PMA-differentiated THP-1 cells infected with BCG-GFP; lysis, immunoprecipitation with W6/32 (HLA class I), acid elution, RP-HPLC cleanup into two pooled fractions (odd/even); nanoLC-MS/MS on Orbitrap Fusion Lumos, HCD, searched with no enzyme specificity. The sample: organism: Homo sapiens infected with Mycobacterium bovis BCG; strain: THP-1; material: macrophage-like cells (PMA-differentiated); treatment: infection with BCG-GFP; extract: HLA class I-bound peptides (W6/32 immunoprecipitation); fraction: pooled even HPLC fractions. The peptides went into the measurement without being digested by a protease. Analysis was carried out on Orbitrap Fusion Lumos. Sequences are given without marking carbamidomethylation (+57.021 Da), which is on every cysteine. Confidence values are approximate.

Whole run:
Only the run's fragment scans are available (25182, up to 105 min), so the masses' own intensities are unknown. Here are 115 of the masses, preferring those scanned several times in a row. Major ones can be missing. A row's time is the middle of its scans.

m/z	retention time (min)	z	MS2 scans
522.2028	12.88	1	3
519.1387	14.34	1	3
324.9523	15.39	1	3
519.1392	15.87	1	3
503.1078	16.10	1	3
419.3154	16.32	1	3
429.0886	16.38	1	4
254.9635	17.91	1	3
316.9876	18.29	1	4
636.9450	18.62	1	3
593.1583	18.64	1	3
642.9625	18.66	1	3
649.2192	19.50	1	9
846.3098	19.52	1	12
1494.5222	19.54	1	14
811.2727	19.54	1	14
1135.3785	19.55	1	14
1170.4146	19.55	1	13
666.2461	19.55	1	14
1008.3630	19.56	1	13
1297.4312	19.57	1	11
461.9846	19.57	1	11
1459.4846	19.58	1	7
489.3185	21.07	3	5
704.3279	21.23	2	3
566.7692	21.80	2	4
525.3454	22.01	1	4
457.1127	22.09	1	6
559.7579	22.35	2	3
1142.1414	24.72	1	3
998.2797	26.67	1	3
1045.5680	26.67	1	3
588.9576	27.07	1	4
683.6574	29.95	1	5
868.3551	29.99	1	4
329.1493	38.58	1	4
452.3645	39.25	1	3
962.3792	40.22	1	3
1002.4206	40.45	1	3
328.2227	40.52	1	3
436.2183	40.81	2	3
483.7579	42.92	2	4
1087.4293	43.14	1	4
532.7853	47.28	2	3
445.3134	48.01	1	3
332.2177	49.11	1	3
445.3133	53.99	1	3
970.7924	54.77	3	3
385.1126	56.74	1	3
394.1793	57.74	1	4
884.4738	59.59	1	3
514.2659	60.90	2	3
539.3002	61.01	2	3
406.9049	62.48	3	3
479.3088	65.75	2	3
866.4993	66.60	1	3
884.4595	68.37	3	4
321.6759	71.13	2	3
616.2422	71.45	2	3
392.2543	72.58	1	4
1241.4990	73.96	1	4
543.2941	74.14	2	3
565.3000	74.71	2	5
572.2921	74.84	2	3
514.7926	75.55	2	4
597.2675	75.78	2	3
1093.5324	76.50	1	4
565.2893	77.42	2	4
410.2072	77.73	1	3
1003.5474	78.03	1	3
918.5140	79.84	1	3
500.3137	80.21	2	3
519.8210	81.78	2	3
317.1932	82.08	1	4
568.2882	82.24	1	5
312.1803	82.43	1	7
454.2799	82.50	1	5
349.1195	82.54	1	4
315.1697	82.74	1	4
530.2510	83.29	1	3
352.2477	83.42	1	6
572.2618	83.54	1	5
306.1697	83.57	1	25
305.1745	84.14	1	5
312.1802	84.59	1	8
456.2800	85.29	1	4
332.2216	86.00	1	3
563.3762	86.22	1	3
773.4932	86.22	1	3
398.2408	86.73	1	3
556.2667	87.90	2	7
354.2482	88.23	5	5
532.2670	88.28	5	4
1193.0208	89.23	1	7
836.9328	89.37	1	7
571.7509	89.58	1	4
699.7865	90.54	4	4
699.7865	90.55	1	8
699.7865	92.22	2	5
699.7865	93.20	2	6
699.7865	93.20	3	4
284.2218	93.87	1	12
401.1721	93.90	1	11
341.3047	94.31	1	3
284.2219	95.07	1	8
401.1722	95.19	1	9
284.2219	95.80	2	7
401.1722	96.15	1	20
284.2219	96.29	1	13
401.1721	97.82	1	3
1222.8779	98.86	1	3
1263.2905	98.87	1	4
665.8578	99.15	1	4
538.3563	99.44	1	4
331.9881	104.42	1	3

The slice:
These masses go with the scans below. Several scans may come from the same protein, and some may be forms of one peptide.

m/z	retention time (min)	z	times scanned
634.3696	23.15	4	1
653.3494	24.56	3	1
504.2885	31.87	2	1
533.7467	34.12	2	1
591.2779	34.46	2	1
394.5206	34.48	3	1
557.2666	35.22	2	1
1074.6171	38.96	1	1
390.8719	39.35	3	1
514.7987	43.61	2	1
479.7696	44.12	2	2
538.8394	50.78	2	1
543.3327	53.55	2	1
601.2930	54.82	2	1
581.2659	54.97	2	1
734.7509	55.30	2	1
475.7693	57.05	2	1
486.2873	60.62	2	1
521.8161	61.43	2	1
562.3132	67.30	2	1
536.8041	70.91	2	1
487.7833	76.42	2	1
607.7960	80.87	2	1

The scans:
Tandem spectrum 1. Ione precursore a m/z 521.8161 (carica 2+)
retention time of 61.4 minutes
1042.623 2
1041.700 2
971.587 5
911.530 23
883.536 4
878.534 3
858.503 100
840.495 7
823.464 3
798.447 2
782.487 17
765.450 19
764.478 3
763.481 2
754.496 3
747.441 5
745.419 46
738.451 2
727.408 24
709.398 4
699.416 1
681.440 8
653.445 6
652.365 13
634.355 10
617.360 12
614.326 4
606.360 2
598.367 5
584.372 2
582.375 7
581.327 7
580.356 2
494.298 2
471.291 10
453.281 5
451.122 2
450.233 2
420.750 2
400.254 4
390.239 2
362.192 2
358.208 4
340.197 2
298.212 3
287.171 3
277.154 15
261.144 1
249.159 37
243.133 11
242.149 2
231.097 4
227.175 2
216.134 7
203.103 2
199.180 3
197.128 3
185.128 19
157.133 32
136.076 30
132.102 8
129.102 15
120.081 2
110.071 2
Fragment annotation:
132.102: y1
261.144: y2
362.192: y3
617.360: y5
745.419: y6
858.503: y7
971.587: y8
185.128: b2
298.212: b3
582.375: b5
681.440: b6
782.487: b7
911.530: b8
243.133: y2-H2O
727.408: y6-H2O
840.495: y7-H2O
420.750: y7-H2O++
764.478: b7-H2O
157.133: a2
653.445: a6
754.496: a7
883.536: a8
1042.623: parent
199.180: int LL-CO
203.103: int TE-CO
227.175: int LL
231.097: int TE
242.149: int LQ
Plausible peptides: {"ALLQRVTEL": 0.99}
From: Neuronal pentraxin-2 (NPTX2, P47972, Homo sapiens)

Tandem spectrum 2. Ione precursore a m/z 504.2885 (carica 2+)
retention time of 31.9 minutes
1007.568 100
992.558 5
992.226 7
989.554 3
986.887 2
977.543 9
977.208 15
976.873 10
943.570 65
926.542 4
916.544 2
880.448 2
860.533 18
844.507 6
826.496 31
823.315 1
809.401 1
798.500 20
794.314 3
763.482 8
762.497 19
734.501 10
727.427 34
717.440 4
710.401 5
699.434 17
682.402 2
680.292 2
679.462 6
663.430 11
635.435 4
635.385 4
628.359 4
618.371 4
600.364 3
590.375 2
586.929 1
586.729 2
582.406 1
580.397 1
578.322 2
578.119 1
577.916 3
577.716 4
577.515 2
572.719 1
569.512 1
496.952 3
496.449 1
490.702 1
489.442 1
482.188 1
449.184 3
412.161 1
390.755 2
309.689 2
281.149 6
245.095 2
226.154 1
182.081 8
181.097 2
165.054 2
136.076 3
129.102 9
Fragment annotation:
182.081: y1
281.149: y2
635.385: y5
763.482: y6
860.533: y7
245.095: b2
628.359: b5
727.427: b6
826.496: b7
181.097: b2-CH4SO
663.430: b6-CH4SO
710.401: b6-NH3
762.497: b7-CH4SO
600.364: a5
699.434: a6
798.500: a7
1007.568: parent
679.462: int PKRVVV
136.076: imm(Y)
Plausible peptides: {"M[Oxidation]PKRVVVY": 0.99}
From: E3 ubiquitin-protein ligase HECTD3 (HECTD3, Q5T447, Homo sapiens)

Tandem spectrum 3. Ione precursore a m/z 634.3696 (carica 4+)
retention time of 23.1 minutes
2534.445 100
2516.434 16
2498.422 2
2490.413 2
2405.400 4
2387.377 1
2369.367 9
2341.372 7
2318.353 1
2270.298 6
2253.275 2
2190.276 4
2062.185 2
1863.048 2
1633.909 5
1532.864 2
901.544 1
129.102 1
Fragment annotation:
1532.864: y13
1633.909: y14
1863.048: y16
2062.185: y18
2190.276: y19
2318.353: y20
2405.400: y21
901.544: b8
2270.298: b20
2369.367: b21
2387.377: y21-H2O
2253.275: b20-NH3
2341.372: a21
2534.445: parent
Plausible peptides: {"[Acetyl]-SSKKAKTKTTKKRPQRATSNVF": 0.90}
From: Myosin regulatory light chain 12B (MYL12B, O14950, Homo sapiens)

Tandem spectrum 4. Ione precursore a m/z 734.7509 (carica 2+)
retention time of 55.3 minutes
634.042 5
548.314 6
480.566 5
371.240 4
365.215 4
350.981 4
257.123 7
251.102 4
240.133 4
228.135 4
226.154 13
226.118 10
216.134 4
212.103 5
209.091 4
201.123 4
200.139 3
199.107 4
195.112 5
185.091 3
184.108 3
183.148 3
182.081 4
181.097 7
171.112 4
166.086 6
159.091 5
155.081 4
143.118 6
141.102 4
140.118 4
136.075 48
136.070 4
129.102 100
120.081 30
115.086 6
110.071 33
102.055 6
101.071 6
Fragment annotation: no assignments
Plausible peptides: none found

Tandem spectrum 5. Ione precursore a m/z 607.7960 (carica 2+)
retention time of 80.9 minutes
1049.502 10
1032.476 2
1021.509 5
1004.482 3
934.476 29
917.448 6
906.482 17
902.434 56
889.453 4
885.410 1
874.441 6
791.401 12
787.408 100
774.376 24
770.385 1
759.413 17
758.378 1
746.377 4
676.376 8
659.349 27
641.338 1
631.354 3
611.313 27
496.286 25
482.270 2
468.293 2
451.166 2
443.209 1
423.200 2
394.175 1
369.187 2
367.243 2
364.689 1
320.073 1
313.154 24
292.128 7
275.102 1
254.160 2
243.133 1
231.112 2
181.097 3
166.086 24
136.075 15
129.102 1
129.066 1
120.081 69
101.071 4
Fragment annotation:
166.086: y1
313.154: y2
369.187: b3
482.270: b4
611.313: b5
774.376: b6
902.434: b7
1049.502: b8
423.200: y3-H2O
885.410: b7-NH3
443.209: b7-NH3++
1032.476: b8-NH3
746.377: a6
874.441: a7
1021.509: a8
243.133: int IE
254.160: int PR
292.128: int YQ
367.243: int PRI
496.286: int PRIE
659.349: int PRIEY
787.408: int PRIEYQ
101.071: imm(Q)
120.081: imm(F)
136.075: imm(Y)
Plausible peptides: {"DPRIEYQFF": 0.99}
From: UDP-glucose:glycoprotein glucosyltransferase 1 (UGGT1, Q9NYU2, Homo sapiens)

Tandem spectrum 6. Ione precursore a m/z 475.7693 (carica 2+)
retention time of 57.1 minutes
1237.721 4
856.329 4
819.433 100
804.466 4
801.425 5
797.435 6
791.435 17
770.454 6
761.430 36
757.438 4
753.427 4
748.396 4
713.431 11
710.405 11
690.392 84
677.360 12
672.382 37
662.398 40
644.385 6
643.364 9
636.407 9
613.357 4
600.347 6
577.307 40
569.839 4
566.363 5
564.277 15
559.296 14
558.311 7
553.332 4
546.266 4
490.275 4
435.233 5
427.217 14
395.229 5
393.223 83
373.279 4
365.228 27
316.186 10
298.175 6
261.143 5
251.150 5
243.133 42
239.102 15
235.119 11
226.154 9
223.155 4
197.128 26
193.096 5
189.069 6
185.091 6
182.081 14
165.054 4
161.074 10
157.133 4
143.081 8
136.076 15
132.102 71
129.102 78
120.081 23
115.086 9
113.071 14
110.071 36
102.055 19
Fragment annotation:
132.102: y1
261.143: y2
558.311: y5
143.081: b2
393.223: b4
490.275: b5
577.307: b6
690.392: b7
819.433: b8
243.133: y2-H2O
677.360: y6-H2O
559.296: b6-H2O
672.382: b7-H2O
801.425: b8-H2O
115.086: a2
365.228: a4
662.398: a7
791.435: a8
185.091: int PS
223.155: int IH-CO
235.119: int HP
251.150: int IH
298.175: int PSL
427.217: int PSLE
435.233: int IHPS
102.055: imm(E)
110.071: imm(H)
Plausible peptides: {"AAIHPSLEI": 0.99}
From: Phosphoribosyl pyrophosphate synthase-associated protein 2 (PRPSAP2, O60256, Homo sapiens)

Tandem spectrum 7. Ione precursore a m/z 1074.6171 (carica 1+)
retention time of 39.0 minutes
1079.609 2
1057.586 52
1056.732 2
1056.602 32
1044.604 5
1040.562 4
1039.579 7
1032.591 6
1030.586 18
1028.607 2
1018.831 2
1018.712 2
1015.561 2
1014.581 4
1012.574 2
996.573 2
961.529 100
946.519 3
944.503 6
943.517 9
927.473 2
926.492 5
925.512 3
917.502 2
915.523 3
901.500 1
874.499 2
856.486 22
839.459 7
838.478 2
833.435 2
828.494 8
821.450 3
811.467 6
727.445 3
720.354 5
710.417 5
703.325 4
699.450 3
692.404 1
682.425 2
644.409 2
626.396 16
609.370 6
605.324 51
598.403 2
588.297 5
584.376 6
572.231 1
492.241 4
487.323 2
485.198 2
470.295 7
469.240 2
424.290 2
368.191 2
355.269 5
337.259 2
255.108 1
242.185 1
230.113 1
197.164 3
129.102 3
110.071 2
Fragment annotation:
605.324: y5
720.354: y6
833.435: y7
946.519: y8
242.185: b2
355.269: b3
470.295: b4
626.396: b5
727.445: b6
856.486: b7
943.517: b8
588.297: y5-NH3
703.325: y6-NH3
609.370: b5-NH3
710.417: b6-NH3
838.478: b7-H2O
839.459: b7-NH3
925.512: b8-H2O
926.492: b8-NH3
598.403: a5
699.450: a6
828.494: a7
915.523: a8
1056.602: parent-H2O
1057.586: parent-NH3
Plausible peptides: {"KLIDRTESL": 0.99}
From: Lymphocyte-specific protein 1 (LSP1, P33241, Homo sapiens)

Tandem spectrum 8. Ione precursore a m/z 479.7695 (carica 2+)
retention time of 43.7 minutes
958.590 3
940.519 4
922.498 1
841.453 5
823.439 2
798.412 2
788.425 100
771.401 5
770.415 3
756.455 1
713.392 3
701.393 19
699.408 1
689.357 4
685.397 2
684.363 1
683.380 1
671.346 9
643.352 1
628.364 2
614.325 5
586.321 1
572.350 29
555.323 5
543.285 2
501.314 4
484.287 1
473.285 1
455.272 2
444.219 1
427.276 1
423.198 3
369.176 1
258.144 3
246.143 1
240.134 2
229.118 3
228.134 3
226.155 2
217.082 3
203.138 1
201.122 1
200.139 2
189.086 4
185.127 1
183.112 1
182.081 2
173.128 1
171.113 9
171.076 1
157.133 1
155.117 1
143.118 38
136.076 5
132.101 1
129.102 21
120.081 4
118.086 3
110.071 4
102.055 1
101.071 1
Fragment annotation:
118.086: y1
246.143: y2
501.314: y4
572.350: y5
701.393: y6
788.425: y7
171.113: b2
258.144: b3
614.325: b6
713.392: b7
841.453: b8
228.134: y2-H2O
229.118: y2-NH3
484.287: y4-NH3
555.323: y5-NH3
683.380: y6-H2O
684.363: y6-NH3
770.415: y7-H2O
771.401: y7-NH3
240.134: b3-H2O
369.176: b4-H2O
823.439: b8-H2O
143.118: a2
685.397: a7
173.128: int LS-CO
183.112: int LS-H2O
189.086: int SE-CO
201.122: int LS
217.082: int SE
444.219: int SEAR
455.272: int ARVQ
101.071: imm(Q)
102.055: imm(E)
Plausible peptides: {"GLSEARVQV": 0.99}
From: Short stature homeobox protein 2 (SHOX2, O60902, Homo sapiens) (or a close relative)

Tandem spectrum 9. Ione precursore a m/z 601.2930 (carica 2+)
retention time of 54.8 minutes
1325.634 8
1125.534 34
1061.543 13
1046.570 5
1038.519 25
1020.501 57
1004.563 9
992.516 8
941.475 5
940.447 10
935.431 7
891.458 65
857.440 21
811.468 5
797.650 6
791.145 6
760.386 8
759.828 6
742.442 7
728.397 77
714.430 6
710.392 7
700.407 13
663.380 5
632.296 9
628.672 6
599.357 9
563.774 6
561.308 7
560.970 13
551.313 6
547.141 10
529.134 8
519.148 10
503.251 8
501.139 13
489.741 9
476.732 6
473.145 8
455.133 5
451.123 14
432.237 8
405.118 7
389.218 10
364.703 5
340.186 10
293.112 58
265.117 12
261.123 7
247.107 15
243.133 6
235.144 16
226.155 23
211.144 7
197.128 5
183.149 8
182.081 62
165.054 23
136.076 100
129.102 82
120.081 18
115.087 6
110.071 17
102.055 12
Fragment annotation:
182.081: y1
1038.519: y8
261.123: b2
389.218: b3
599.357: b5
728.397: b6
364.703: b6++
891.458: b7
1020.501: b8
293.112: y2-H2O
710.392: b6-H2O
700.407: a6
183.149: int PI-CO
211.144: int PI
226.155: int PK
243.133: int IE
340.186: int PIE
503.251: int PIEY
632.296: int PIEYE
102.055: imm(E)
136.076: imm(Y)
Plausible peptides: {"YPKPIEYEY": 0.99}
From: Serine/threonine-protein kinase LATS1 (LATS1, O95835, Homo sapiens)

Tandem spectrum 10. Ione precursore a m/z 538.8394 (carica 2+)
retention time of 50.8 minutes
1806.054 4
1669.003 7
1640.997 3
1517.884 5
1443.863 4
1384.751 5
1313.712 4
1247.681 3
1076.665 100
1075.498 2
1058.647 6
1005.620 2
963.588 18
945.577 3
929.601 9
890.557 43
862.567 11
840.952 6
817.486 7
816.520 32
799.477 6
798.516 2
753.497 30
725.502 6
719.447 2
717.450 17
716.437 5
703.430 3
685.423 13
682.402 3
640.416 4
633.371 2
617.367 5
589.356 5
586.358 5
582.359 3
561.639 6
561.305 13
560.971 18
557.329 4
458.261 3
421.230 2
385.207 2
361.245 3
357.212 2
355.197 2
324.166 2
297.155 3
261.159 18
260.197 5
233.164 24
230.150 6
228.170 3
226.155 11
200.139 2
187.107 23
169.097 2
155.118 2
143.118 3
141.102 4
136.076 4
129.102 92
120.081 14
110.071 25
Fragment annotation:
260.197: y2
361.245: y3
589.356: y5
717.450: y6
816.520: y7
929.601: y8
261.159: b2
617.367: b5
716.437: b6
817.486: b7
945.577: b8
798.516: y7-H2O
799.477: b7-H2O
233.164: a2
1076.665: parent
357.212: int VKE
458.261: int KEVT
120.081: imm(F)
Plausible peptides: {"FLVKEVTKL": 0.99}
From: Prosaposin (PSAP, P07602, Homo sapiens)

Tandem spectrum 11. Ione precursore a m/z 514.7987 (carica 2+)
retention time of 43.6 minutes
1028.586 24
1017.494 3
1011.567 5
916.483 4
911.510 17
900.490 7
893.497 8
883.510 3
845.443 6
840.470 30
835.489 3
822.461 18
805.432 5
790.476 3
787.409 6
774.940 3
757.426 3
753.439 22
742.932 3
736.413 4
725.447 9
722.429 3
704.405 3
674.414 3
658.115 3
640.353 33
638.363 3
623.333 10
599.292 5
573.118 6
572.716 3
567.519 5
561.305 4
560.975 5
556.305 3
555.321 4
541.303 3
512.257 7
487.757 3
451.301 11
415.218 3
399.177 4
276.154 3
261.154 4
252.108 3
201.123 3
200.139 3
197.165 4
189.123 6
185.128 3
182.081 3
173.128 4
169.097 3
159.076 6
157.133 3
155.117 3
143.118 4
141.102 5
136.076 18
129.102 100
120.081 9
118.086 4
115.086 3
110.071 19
Fragment annotation:
118.086: y1
189.123: y2
276.154: y3
787.409: y7
900.490: y8
640.353: b5
753.439: b6
840.470: b7
911.510: b8
623.333: b5-NH3
736.413: b6-NH3
822.461: b7-H2O
893.497: b8-H2O
725.447: a6
883.510: a8
1028.586: parent
399.177: int FNH
512.257: int LFNH
110.071: imm(H)
120.081: imm(F)
Plausible peptides: {"KLFNHLSAV": 0.99}
From: Adenylyl cyclase-associated protein 1 (CAP1, Q01518, Homo sapiens)

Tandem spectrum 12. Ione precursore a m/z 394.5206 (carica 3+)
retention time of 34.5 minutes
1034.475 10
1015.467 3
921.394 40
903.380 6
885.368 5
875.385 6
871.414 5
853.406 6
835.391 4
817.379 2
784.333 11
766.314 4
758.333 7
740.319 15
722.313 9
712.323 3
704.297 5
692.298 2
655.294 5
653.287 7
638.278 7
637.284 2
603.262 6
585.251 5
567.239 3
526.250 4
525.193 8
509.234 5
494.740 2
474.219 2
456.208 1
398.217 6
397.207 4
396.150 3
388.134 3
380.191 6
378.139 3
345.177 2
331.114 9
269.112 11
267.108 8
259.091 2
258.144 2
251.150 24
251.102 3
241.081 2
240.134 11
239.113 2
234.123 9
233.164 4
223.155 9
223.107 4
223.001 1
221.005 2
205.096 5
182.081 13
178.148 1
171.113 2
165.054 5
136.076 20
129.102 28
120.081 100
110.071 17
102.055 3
Fragment annotation:
182.081: y1
269.112: y2
397.207: y3
526.250: y4
655.294: y5
784.333: y6
921.394: y7
1034.475: y8
398.217: b3
251.102: y2-H2O
637.284: y5-H2O
903.380: y7-H2O
233.164: a2
223.155: int LH-CO
239.113: int HE-CO
240.134: int EK-H2O
241.081: int EE-H2O
251.150: int LH
258.144: int EK
259.091: int EE
267.108: int HE
345.177: int EKS
378.139: int HEE-H2O
380.191: int LHE
388.134: int EEE
396.150: int HEE
474.219: int EEKS
509.234: int LHEE
525.193: int HEEE
102.055: imm(E)
110.071: imm(H)
120.081: imm(F)
136.076: imm(Y)
Plausible peptides: {"FLHEEEKSY": 0.99}
From: E3 ubiquitin-protein ligase TRIM38 (TRIM38, O00635, Homo sapiens)

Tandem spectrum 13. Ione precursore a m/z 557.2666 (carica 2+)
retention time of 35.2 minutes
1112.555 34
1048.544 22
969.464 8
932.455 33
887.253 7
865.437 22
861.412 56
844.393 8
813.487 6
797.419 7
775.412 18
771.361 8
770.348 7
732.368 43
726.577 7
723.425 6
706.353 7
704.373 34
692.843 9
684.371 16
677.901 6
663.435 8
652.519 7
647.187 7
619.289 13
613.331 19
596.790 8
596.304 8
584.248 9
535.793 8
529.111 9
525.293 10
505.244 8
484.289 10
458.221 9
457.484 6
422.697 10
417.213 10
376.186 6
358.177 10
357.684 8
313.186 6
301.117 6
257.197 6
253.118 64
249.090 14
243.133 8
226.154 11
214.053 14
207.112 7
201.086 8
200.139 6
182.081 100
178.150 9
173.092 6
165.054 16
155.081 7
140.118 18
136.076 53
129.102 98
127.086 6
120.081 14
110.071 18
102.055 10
Fragment annotation:
182.081: y1
253.118: y2
865.437: y7
249.090: b2
505.244: b4
619.289: b5
732.368: b6
861.412: b7
932.455: b8
313.186: b3-CH4SO
357.684: b6-H2O++
358.177: b6-NH3++
844.393: b7-NH3
422.697: b7-NH3++
458.221: b8-NH3++
704.373: a6
173.092: int EA-CO
201.086: int EA
243.133: int LE
484.289: int KQNL
102.055: imm(E)
136.076: imm(Y)
Plausible peptides: {"TM[Oxidation]KQNLEAY": 0.99}
From: Peregrin (BRPF1, P55201, Homo sapiens)

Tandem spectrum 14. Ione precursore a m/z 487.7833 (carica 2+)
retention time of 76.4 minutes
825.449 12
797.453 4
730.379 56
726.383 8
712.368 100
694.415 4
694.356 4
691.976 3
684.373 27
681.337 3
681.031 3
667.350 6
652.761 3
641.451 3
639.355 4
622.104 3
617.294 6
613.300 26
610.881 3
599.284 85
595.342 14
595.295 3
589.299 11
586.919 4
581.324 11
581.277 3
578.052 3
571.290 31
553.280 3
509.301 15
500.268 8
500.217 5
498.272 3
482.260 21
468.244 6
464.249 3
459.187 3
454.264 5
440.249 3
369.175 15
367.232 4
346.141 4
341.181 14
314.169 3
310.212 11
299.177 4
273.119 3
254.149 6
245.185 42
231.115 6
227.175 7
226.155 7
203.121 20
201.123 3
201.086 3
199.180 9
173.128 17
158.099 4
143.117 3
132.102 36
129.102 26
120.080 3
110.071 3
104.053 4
Fragment annotation: no assignments
Plausible peptides: unassigned

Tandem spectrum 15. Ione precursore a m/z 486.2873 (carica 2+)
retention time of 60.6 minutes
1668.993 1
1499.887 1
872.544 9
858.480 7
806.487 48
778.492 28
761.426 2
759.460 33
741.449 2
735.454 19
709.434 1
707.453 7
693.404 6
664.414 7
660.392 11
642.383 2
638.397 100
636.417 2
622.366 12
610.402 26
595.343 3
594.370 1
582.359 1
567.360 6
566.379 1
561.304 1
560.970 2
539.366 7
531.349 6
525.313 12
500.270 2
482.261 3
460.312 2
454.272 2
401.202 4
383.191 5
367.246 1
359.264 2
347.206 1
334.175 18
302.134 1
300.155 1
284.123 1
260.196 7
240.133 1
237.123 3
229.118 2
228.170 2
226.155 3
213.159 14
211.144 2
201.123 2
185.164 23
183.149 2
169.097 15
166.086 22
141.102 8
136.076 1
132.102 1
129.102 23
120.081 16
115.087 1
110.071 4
Fragment annotation:
166.086: y1
237.123: y2
334.175: y3
761.426: y7
858.480: y8
211.144: b2
367.246: b3
454.272: b4
567.360: b5
638.397: b6
735.454: b7
806.487: b8
183.149: a2
539.366: a5
610.402: a6
707.453: a7
778.492: a8
141.102: int AP-CO
169.097: int AP
201.123: int SL
240.133: int APA
525.313: int PRSLA
622.366: int PRSLAP
120.081: imm(F)
Plausible peptides: {"LPRSLAPAF": 0.99}
From: D-glutamate cyclase, mitochondrial (DGLUCY, Q7Z3D6, Homo sapiens)
Likely also present: VLVEATVKL, charge 2, m/z 486.31; its peaks: y1 132.102, b2 213.159, y2 260.196, y3 359.264, y4 460.312, y5 531.349, y6 660.392, y7 759.460, y8 872.544

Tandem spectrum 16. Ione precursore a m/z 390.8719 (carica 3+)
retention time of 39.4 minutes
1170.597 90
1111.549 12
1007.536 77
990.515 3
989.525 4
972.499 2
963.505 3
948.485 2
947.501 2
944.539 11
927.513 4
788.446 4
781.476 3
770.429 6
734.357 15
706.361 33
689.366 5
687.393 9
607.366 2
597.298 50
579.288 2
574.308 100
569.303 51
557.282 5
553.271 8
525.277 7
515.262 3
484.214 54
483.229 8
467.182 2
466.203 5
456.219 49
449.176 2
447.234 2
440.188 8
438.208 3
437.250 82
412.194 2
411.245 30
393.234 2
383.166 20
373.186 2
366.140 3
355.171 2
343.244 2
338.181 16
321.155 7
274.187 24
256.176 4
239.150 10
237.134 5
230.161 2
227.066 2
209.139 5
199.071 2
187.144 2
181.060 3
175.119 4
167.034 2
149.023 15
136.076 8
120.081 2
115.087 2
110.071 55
Fragment annotation:
338.181: y2
437.250: y3
574.308: y4
687.393: y5
788.446: y6
944.539: y7
227.066: b2
383.166: b3
484.214: b4
597.298: b5
734.357: b6
989.525: b8
321.155: y2-NH3
557.282: y4-NH3
770.429: y6-H2O
927.513: y7-NH3
366.140: b3-NH3
466.203: b4-H2O
467.182: b4-NH3
579.288: b5-H2O
972.499: b8-NH3
199.071: a2
355.171: a3
456.219: a4
569.303: a5
706.361: a6
1170.597: parent
209.139: int HV-CO
237.134: int HV
256.176: int VR
393.234: int HVR
110.071: imm(H)
136.076: imm(Y)
Plausible peptides: {"[Gln->pyro-Glu]-QDRTLHVRY": 0.99}
From: GPI alpha-1,4-mannosyltransferase I, catalytic subunit (PIGM, Q9H3S5, Homo sapiens)

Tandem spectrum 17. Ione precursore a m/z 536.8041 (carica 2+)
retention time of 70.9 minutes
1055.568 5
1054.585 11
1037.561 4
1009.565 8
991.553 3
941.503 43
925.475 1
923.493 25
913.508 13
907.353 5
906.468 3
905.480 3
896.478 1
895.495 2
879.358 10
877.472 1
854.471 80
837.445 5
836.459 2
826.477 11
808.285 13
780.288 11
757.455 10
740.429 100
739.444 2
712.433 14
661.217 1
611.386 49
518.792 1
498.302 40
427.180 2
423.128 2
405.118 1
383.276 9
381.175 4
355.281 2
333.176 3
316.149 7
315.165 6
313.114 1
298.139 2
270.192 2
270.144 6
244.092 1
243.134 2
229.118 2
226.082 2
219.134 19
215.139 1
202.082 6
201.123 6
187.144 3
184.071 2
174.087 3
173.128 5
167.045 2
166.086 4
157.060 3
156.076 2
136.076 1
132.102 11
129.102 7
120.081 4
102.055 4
Fragment annotation:
132.102: y1
219.134: y2
333.176: y3
270.192: b2
383.276: b3
498.302: b4
611.386: b5
740.429: b6
854.471: b7
941.503: b8
201.123: y2-H2O
315.165: y3-H2O
316.149: y3-NH3
836.459: b7-H2O
837.445: b7-NH3
923.493: b8-H2O
355.281: a3
712.433: a6
826.477: a7
913.508: a8
174.087: int NS-CO
184.071: int NS-H2O
202.082: int NS
215.139: int LE-CO
226.082: int EN-H2O
229.118: int LD
243.134: int LE
244.092: int EN
102.055: imm(E)
Plausible peptides: {"RLLDLENSL": 0.99}
From: PX domain-containing protein kinase-like protein (PXK, Q7Z7A4, Homo sapiens)

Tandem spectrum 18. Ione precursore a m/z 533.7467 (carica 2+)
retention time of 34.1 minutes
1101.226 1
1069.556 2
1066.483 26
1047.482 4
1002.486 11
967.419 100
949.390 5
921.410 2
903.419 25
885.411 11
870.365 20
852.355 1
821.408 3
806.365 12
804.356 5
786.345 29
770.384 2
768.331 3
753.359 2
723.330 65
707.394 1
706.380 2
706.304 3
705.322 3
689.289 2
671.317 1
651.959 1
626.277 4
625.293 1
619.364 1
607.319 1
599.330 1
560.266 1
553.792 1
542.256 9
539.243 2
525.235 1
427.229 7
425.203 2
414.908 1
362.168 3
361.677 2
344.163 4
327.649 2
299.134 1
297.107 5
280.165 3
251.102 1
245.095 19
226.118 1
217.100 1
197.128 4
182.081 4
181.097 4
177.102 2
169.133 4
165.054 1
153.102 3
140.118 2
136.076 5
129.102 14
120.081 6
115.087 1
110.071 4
Fragment annotation:
182.081: y1
297.107: y2
425.203: y3
539.243: y4
626.277: y5
723.330: y6
362.168: y6++
870.365: y7
967.419: y8
197.128: b2
344.163: b3
770.384: b7
885.411: b8
705.322: y6-H2O
706.304: y6-NH3
806.365: y7-CH4SO
852.355: y7-H2O
903.419: y8-CH4SO
280.165: b3-CH4SO
753.359: b7-NH3
821.408: b8-CH4SO
169.133: a2
525.235: parent-NH3++
1066.483: parent
217.100: int PM[Oxidation]-CO
245.095: int PM[Oxidation]
299.134: int PSN
427.229: int PSNK
542.256: int PSNKD
671.317: int PM[Oxidation]PSNK
136.076: imm(Y)
Plausible peptides: {"VPM[Oxidation]PSNKDY": 0.99}
From: Protein IWS1 homolog (IWS1, Q96ST2, Homo sapiens)

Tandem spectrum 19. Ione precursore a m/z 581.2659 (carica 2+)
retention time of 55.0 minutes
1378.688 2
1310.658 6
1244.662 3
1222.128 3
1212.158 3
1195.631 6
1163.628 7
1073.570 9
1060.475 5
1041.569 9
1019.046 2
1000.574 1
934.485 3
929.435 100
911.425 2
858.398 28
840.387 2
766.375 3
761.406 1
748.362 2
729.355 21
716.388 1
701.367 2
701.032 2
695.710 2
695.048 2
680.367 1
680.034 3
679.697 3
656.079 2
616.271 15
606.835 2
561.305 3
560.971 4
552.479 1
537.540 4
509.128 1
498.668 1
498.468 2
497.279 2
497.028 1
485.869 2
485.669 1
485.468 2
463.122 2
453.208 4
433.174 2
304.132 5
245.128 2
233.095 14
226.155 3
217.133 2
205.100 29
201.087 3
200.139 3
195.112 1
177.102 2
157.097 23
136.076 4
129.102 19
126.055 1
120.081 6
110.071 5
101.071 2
Fragment annotation:
453.208: y3
616.271: y4
729.355: y5
858.398: y6
929.435: y7
1060.475: y8
233.095: b2
304.132: b3
433.174: b4
840.387: y6-H2O
911.425: y7-H2O
205.100: a2
201.087: int AE
136.076: imm(Y)
Plausible peptides: {"TMAEIYRDY": 0.99}
From: Microtubule-associated protein 1 light chain 3 gamma (MAP1LC3C, Q9BXW4, Homo sapiens)

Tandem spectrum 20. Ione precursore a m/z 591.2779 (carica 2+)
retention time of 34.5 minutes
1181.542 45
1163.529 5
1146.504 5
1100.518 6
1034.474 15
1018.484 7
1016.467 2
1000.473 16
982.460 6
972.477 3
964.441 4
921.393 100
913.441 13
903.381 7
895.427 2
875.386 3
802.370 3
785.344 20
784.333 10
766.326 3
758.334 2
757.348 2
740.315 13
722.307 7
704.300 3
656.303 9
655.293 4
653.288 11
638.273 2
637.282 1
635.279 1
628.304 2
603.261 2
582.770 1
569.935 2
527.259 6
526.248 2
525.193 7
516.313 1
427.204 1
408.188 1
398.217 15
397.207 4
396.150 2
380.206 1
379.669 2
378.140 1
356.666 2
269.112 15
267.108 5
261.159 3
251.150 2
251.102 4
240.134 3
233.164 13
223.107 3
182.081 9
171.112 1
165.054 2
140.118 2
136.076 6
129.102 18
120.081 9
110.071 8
Same neutral mass as scan 12, in a different charge state and at about the same time. Recurring here: scan 12's y1, y2, y3, y4, y5, y6, y7 and y8.
Fragment annotation:
182.081: y1
269.112: y2
397.207: y3
526.248: y4
655.293: y5
784.333: y6
921.393: y7
1034.474: y8
261.159: b2
398.217: b3
527.259: b4
656.303: b5
785.344: b6
913.441: b7
1000.473: b8
251.102: y2-H2O
637.282: y5-H2O
766.326: y6-H2O
903.381: y7-H2O
1016.467: y8-H2O
380.206: b3-H2O
895.427: b7-H2O
982.460: b8-H2O
233.164: a2
628.304: a5
757.348: a6
972.477: a8
1181.542: parent
251.150: int LH
267.108: int HE
378.140: int HEE-H2O
396.150: int HEE
525.193: int HEEE
110.071: imm(H)
120.081: imm(F)
136.076: imm(Y)
Plausible peptides: {"FLHEEEKSY": 0.99}
From: E3 ubiquitin-protein ligase TRIM38 (TRIM38, O00635, Homo sapiens)

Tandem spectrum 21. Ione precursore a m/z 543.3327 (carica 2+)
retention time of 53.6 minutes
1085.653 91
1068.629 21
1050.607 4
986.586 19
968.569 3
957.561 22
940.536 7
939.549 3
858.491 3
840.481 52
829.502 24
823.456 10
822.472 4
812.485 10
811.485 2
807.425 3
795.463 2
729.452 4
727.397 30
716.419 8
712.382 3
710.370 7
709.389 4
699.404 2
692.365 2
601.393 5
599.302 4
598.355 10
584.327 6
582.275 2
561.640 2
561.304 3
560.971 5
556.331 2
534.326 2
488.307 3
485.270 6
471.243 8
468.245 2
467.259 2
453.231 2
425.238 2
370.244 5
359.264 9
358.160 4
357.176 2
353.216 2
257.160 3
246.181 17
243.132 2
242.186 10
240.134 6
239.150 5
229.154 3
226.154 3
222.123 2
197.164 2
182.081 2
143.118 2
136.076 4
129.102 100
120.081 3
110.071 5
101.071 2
Fragment annotation:
246.181: y2
359.264: y3
488.307: y4
601.393: y5
716.419: y6
829.502: y7
957.561: y8
257.160: b2
370.244: b3
485.270: b4
598.355: b5
727.397: b6
840.481: b7
968.569: b8
229.154: y2-NH3
811.485: y7-H2O
939.549: y8-H2O
940.536: y8-NH3
239.150: b2-H2O
240.134: b2-NH3
353.216: b3-NH3
467.259: b4-H2O
468.245: b4-NH3
709.389: b6-H2O
710.370: b6-NH3
822.472: b7-H2O
823.456: b7-NH3
699.404: a6
812.485: a7
534.326: parent-H2O++
1085.653: parent
242.186: int LK
243.132: int IE
357.176: int QLD
358.160: int DIE
471.243: int LDIE
101.071: imm(Q)
Plausible peptides: {"KQLDIELKV": 0.99}
From: Serine/threonine-protein kinase N2 (PKN2, Q16513, Homo sapiens)

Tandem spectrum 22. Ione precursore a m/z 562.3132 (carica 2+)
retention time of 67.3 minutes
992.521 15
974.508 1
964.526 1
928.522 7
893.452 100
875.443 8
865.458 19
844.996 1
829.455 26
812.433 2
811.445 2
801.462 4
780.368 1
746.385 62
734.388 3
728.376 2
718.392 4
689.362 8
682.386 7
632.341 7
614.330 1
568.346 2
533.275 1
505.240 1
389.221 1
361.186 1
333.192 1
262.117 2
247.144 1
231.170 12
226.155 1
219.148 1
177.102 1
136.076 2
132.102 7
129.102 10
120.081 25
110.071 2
Fragment annotation:
132.102: y1
231.170: y2
389.221: b3
533.275: b5
632.341: b6
689.362: b7
746.385: b8
893.452: b9
992.521: b10
568.346: b6-CH4SO
614.330: b6-H2O
682.386: b8-CH4SO
728.376: b8-H2O
829.455: b9-CH4SO
875.443: b9-H2O
928.522: b10-CH4SO
974.508: b10-H2O
718.392: a8
865.458: a9
964.526: a10
219.148: int FV-CO
247.144: int FV
262.117: int GGF
361.186: int VGGF
120.081: imm(F)
Plausible peptides: {"KM[Oxidation]LSGVGGFVL": 0.99}
From: HLA class II histocompatibility antigen, DR beta 5 chain (HLA-DRB5, Q30154, Homo sapiens) (or a close relative)

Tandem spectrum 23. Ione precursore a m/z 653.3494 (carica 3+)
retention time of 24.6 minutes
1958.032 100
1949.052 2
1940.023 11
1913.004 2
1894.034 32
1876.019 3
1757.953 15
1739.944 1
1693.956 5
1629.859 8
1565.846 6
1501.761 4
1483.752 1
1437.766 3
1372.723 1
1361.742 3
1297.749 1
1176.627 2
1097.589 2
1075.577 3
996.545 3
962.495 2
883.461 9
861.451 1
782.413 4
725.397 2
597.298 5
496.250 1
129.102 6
Fragment annotation:
496.250: y4
597.298: y5
725.397: y6
782.413: y7
883.461: y8
996.545: y9
1097.589: y10
1372.723: y12
1501.761: y13
1629.859: y14
1757.953: y15
861.451: b7
962.495: b8
1075.577: b9
1176.627: b10
1361.742: b12
1437.766: y13-CH4SO
1483.752: y13-H2O
1693.956: y15-CH4SO
1739.944: y15-H2O
1297.749: b12-CH4SO
1958.032: parent
Plausible peptides: {"AEKKEM[Oxidation]KTITGKTFSSR": 0.99}
From: Actin-related protein 2/3 complex subunit 2 (ARPC2, O15144, Homo sapiens)

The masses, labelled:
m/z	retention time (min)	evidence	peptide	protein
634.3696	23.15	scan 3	[Acetyl]-SSKKAKTKTTKKRPQRATSNVF	MYL12B
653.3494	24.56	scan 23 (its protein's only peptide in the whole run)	AEKKEM[Oxidation]KTITGKTFSSR	ARPC2 (rests on one peptide)
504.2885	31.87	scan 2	M[Oxidation]PKRVVVY	HECTD3
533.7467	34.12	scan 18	VPM[Oxidation]PSNKDY	IWS1
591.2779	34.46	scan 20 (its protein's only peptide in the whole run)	FLHEEEKSY	TRIM38 (rests on one peptide)
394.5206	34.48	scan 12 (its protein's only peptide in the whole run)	FLHEEEKSY	TRIM38 (rests on one peptide)
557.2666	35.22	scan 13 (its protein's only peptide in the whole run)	TM[Oxidation]KQNLEAY	BRPF1 (rests on one peptide)
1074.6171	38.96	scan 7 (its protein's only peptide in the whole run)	KLIDRTESL	LSP1 (rests on one peptide)
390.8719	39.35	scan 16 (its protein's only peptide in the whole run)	[Gln->pyro-Glu]-QDRTLHVRY	PIGM (rests on one peptide)
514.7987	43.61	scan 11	KLFNHLSAV	CAP1
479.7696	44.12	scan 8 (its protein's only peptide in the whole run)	GLSEARVQV	SHOX2 (or a close relative) (rests on one peptide)
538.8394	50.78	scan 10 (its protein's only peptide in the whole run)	FLVKEVTKL	PSAP (rests on one peptide)
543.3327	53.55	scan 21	KQLDIELKV	PKN2
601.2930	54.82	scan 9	YPKPIEYEY	LATS1
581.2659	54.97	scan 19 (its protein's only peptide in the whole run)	TMAEIYRDY	MAP1LC3C (rests on one peptide)
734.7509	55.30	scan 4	unknown	-
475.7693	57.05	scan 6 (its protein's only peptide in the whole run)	AAIHPSLEI	PRPSAP2 (rests on one peptide)
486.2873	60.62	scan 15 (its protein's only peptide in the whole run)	LPRSLAPAF	DGLUCY (rests on one peptide)
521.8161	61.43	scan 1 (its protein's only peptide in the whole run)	ALLQRVTEL	NPTX2 (rests on one peptide)
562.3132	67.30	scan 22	KM[Oxidation]LSGVGGFVL	HLA-DRB5 (or a close relative)
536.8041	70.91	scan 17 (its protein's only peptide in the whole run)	RLLDLENSL	PXK (rests on one peptide)
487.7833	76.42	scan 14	unknown	-
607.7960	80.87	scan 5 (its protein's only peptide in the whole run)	DPRIEYQFF	UGGT1 (rests on one peptide)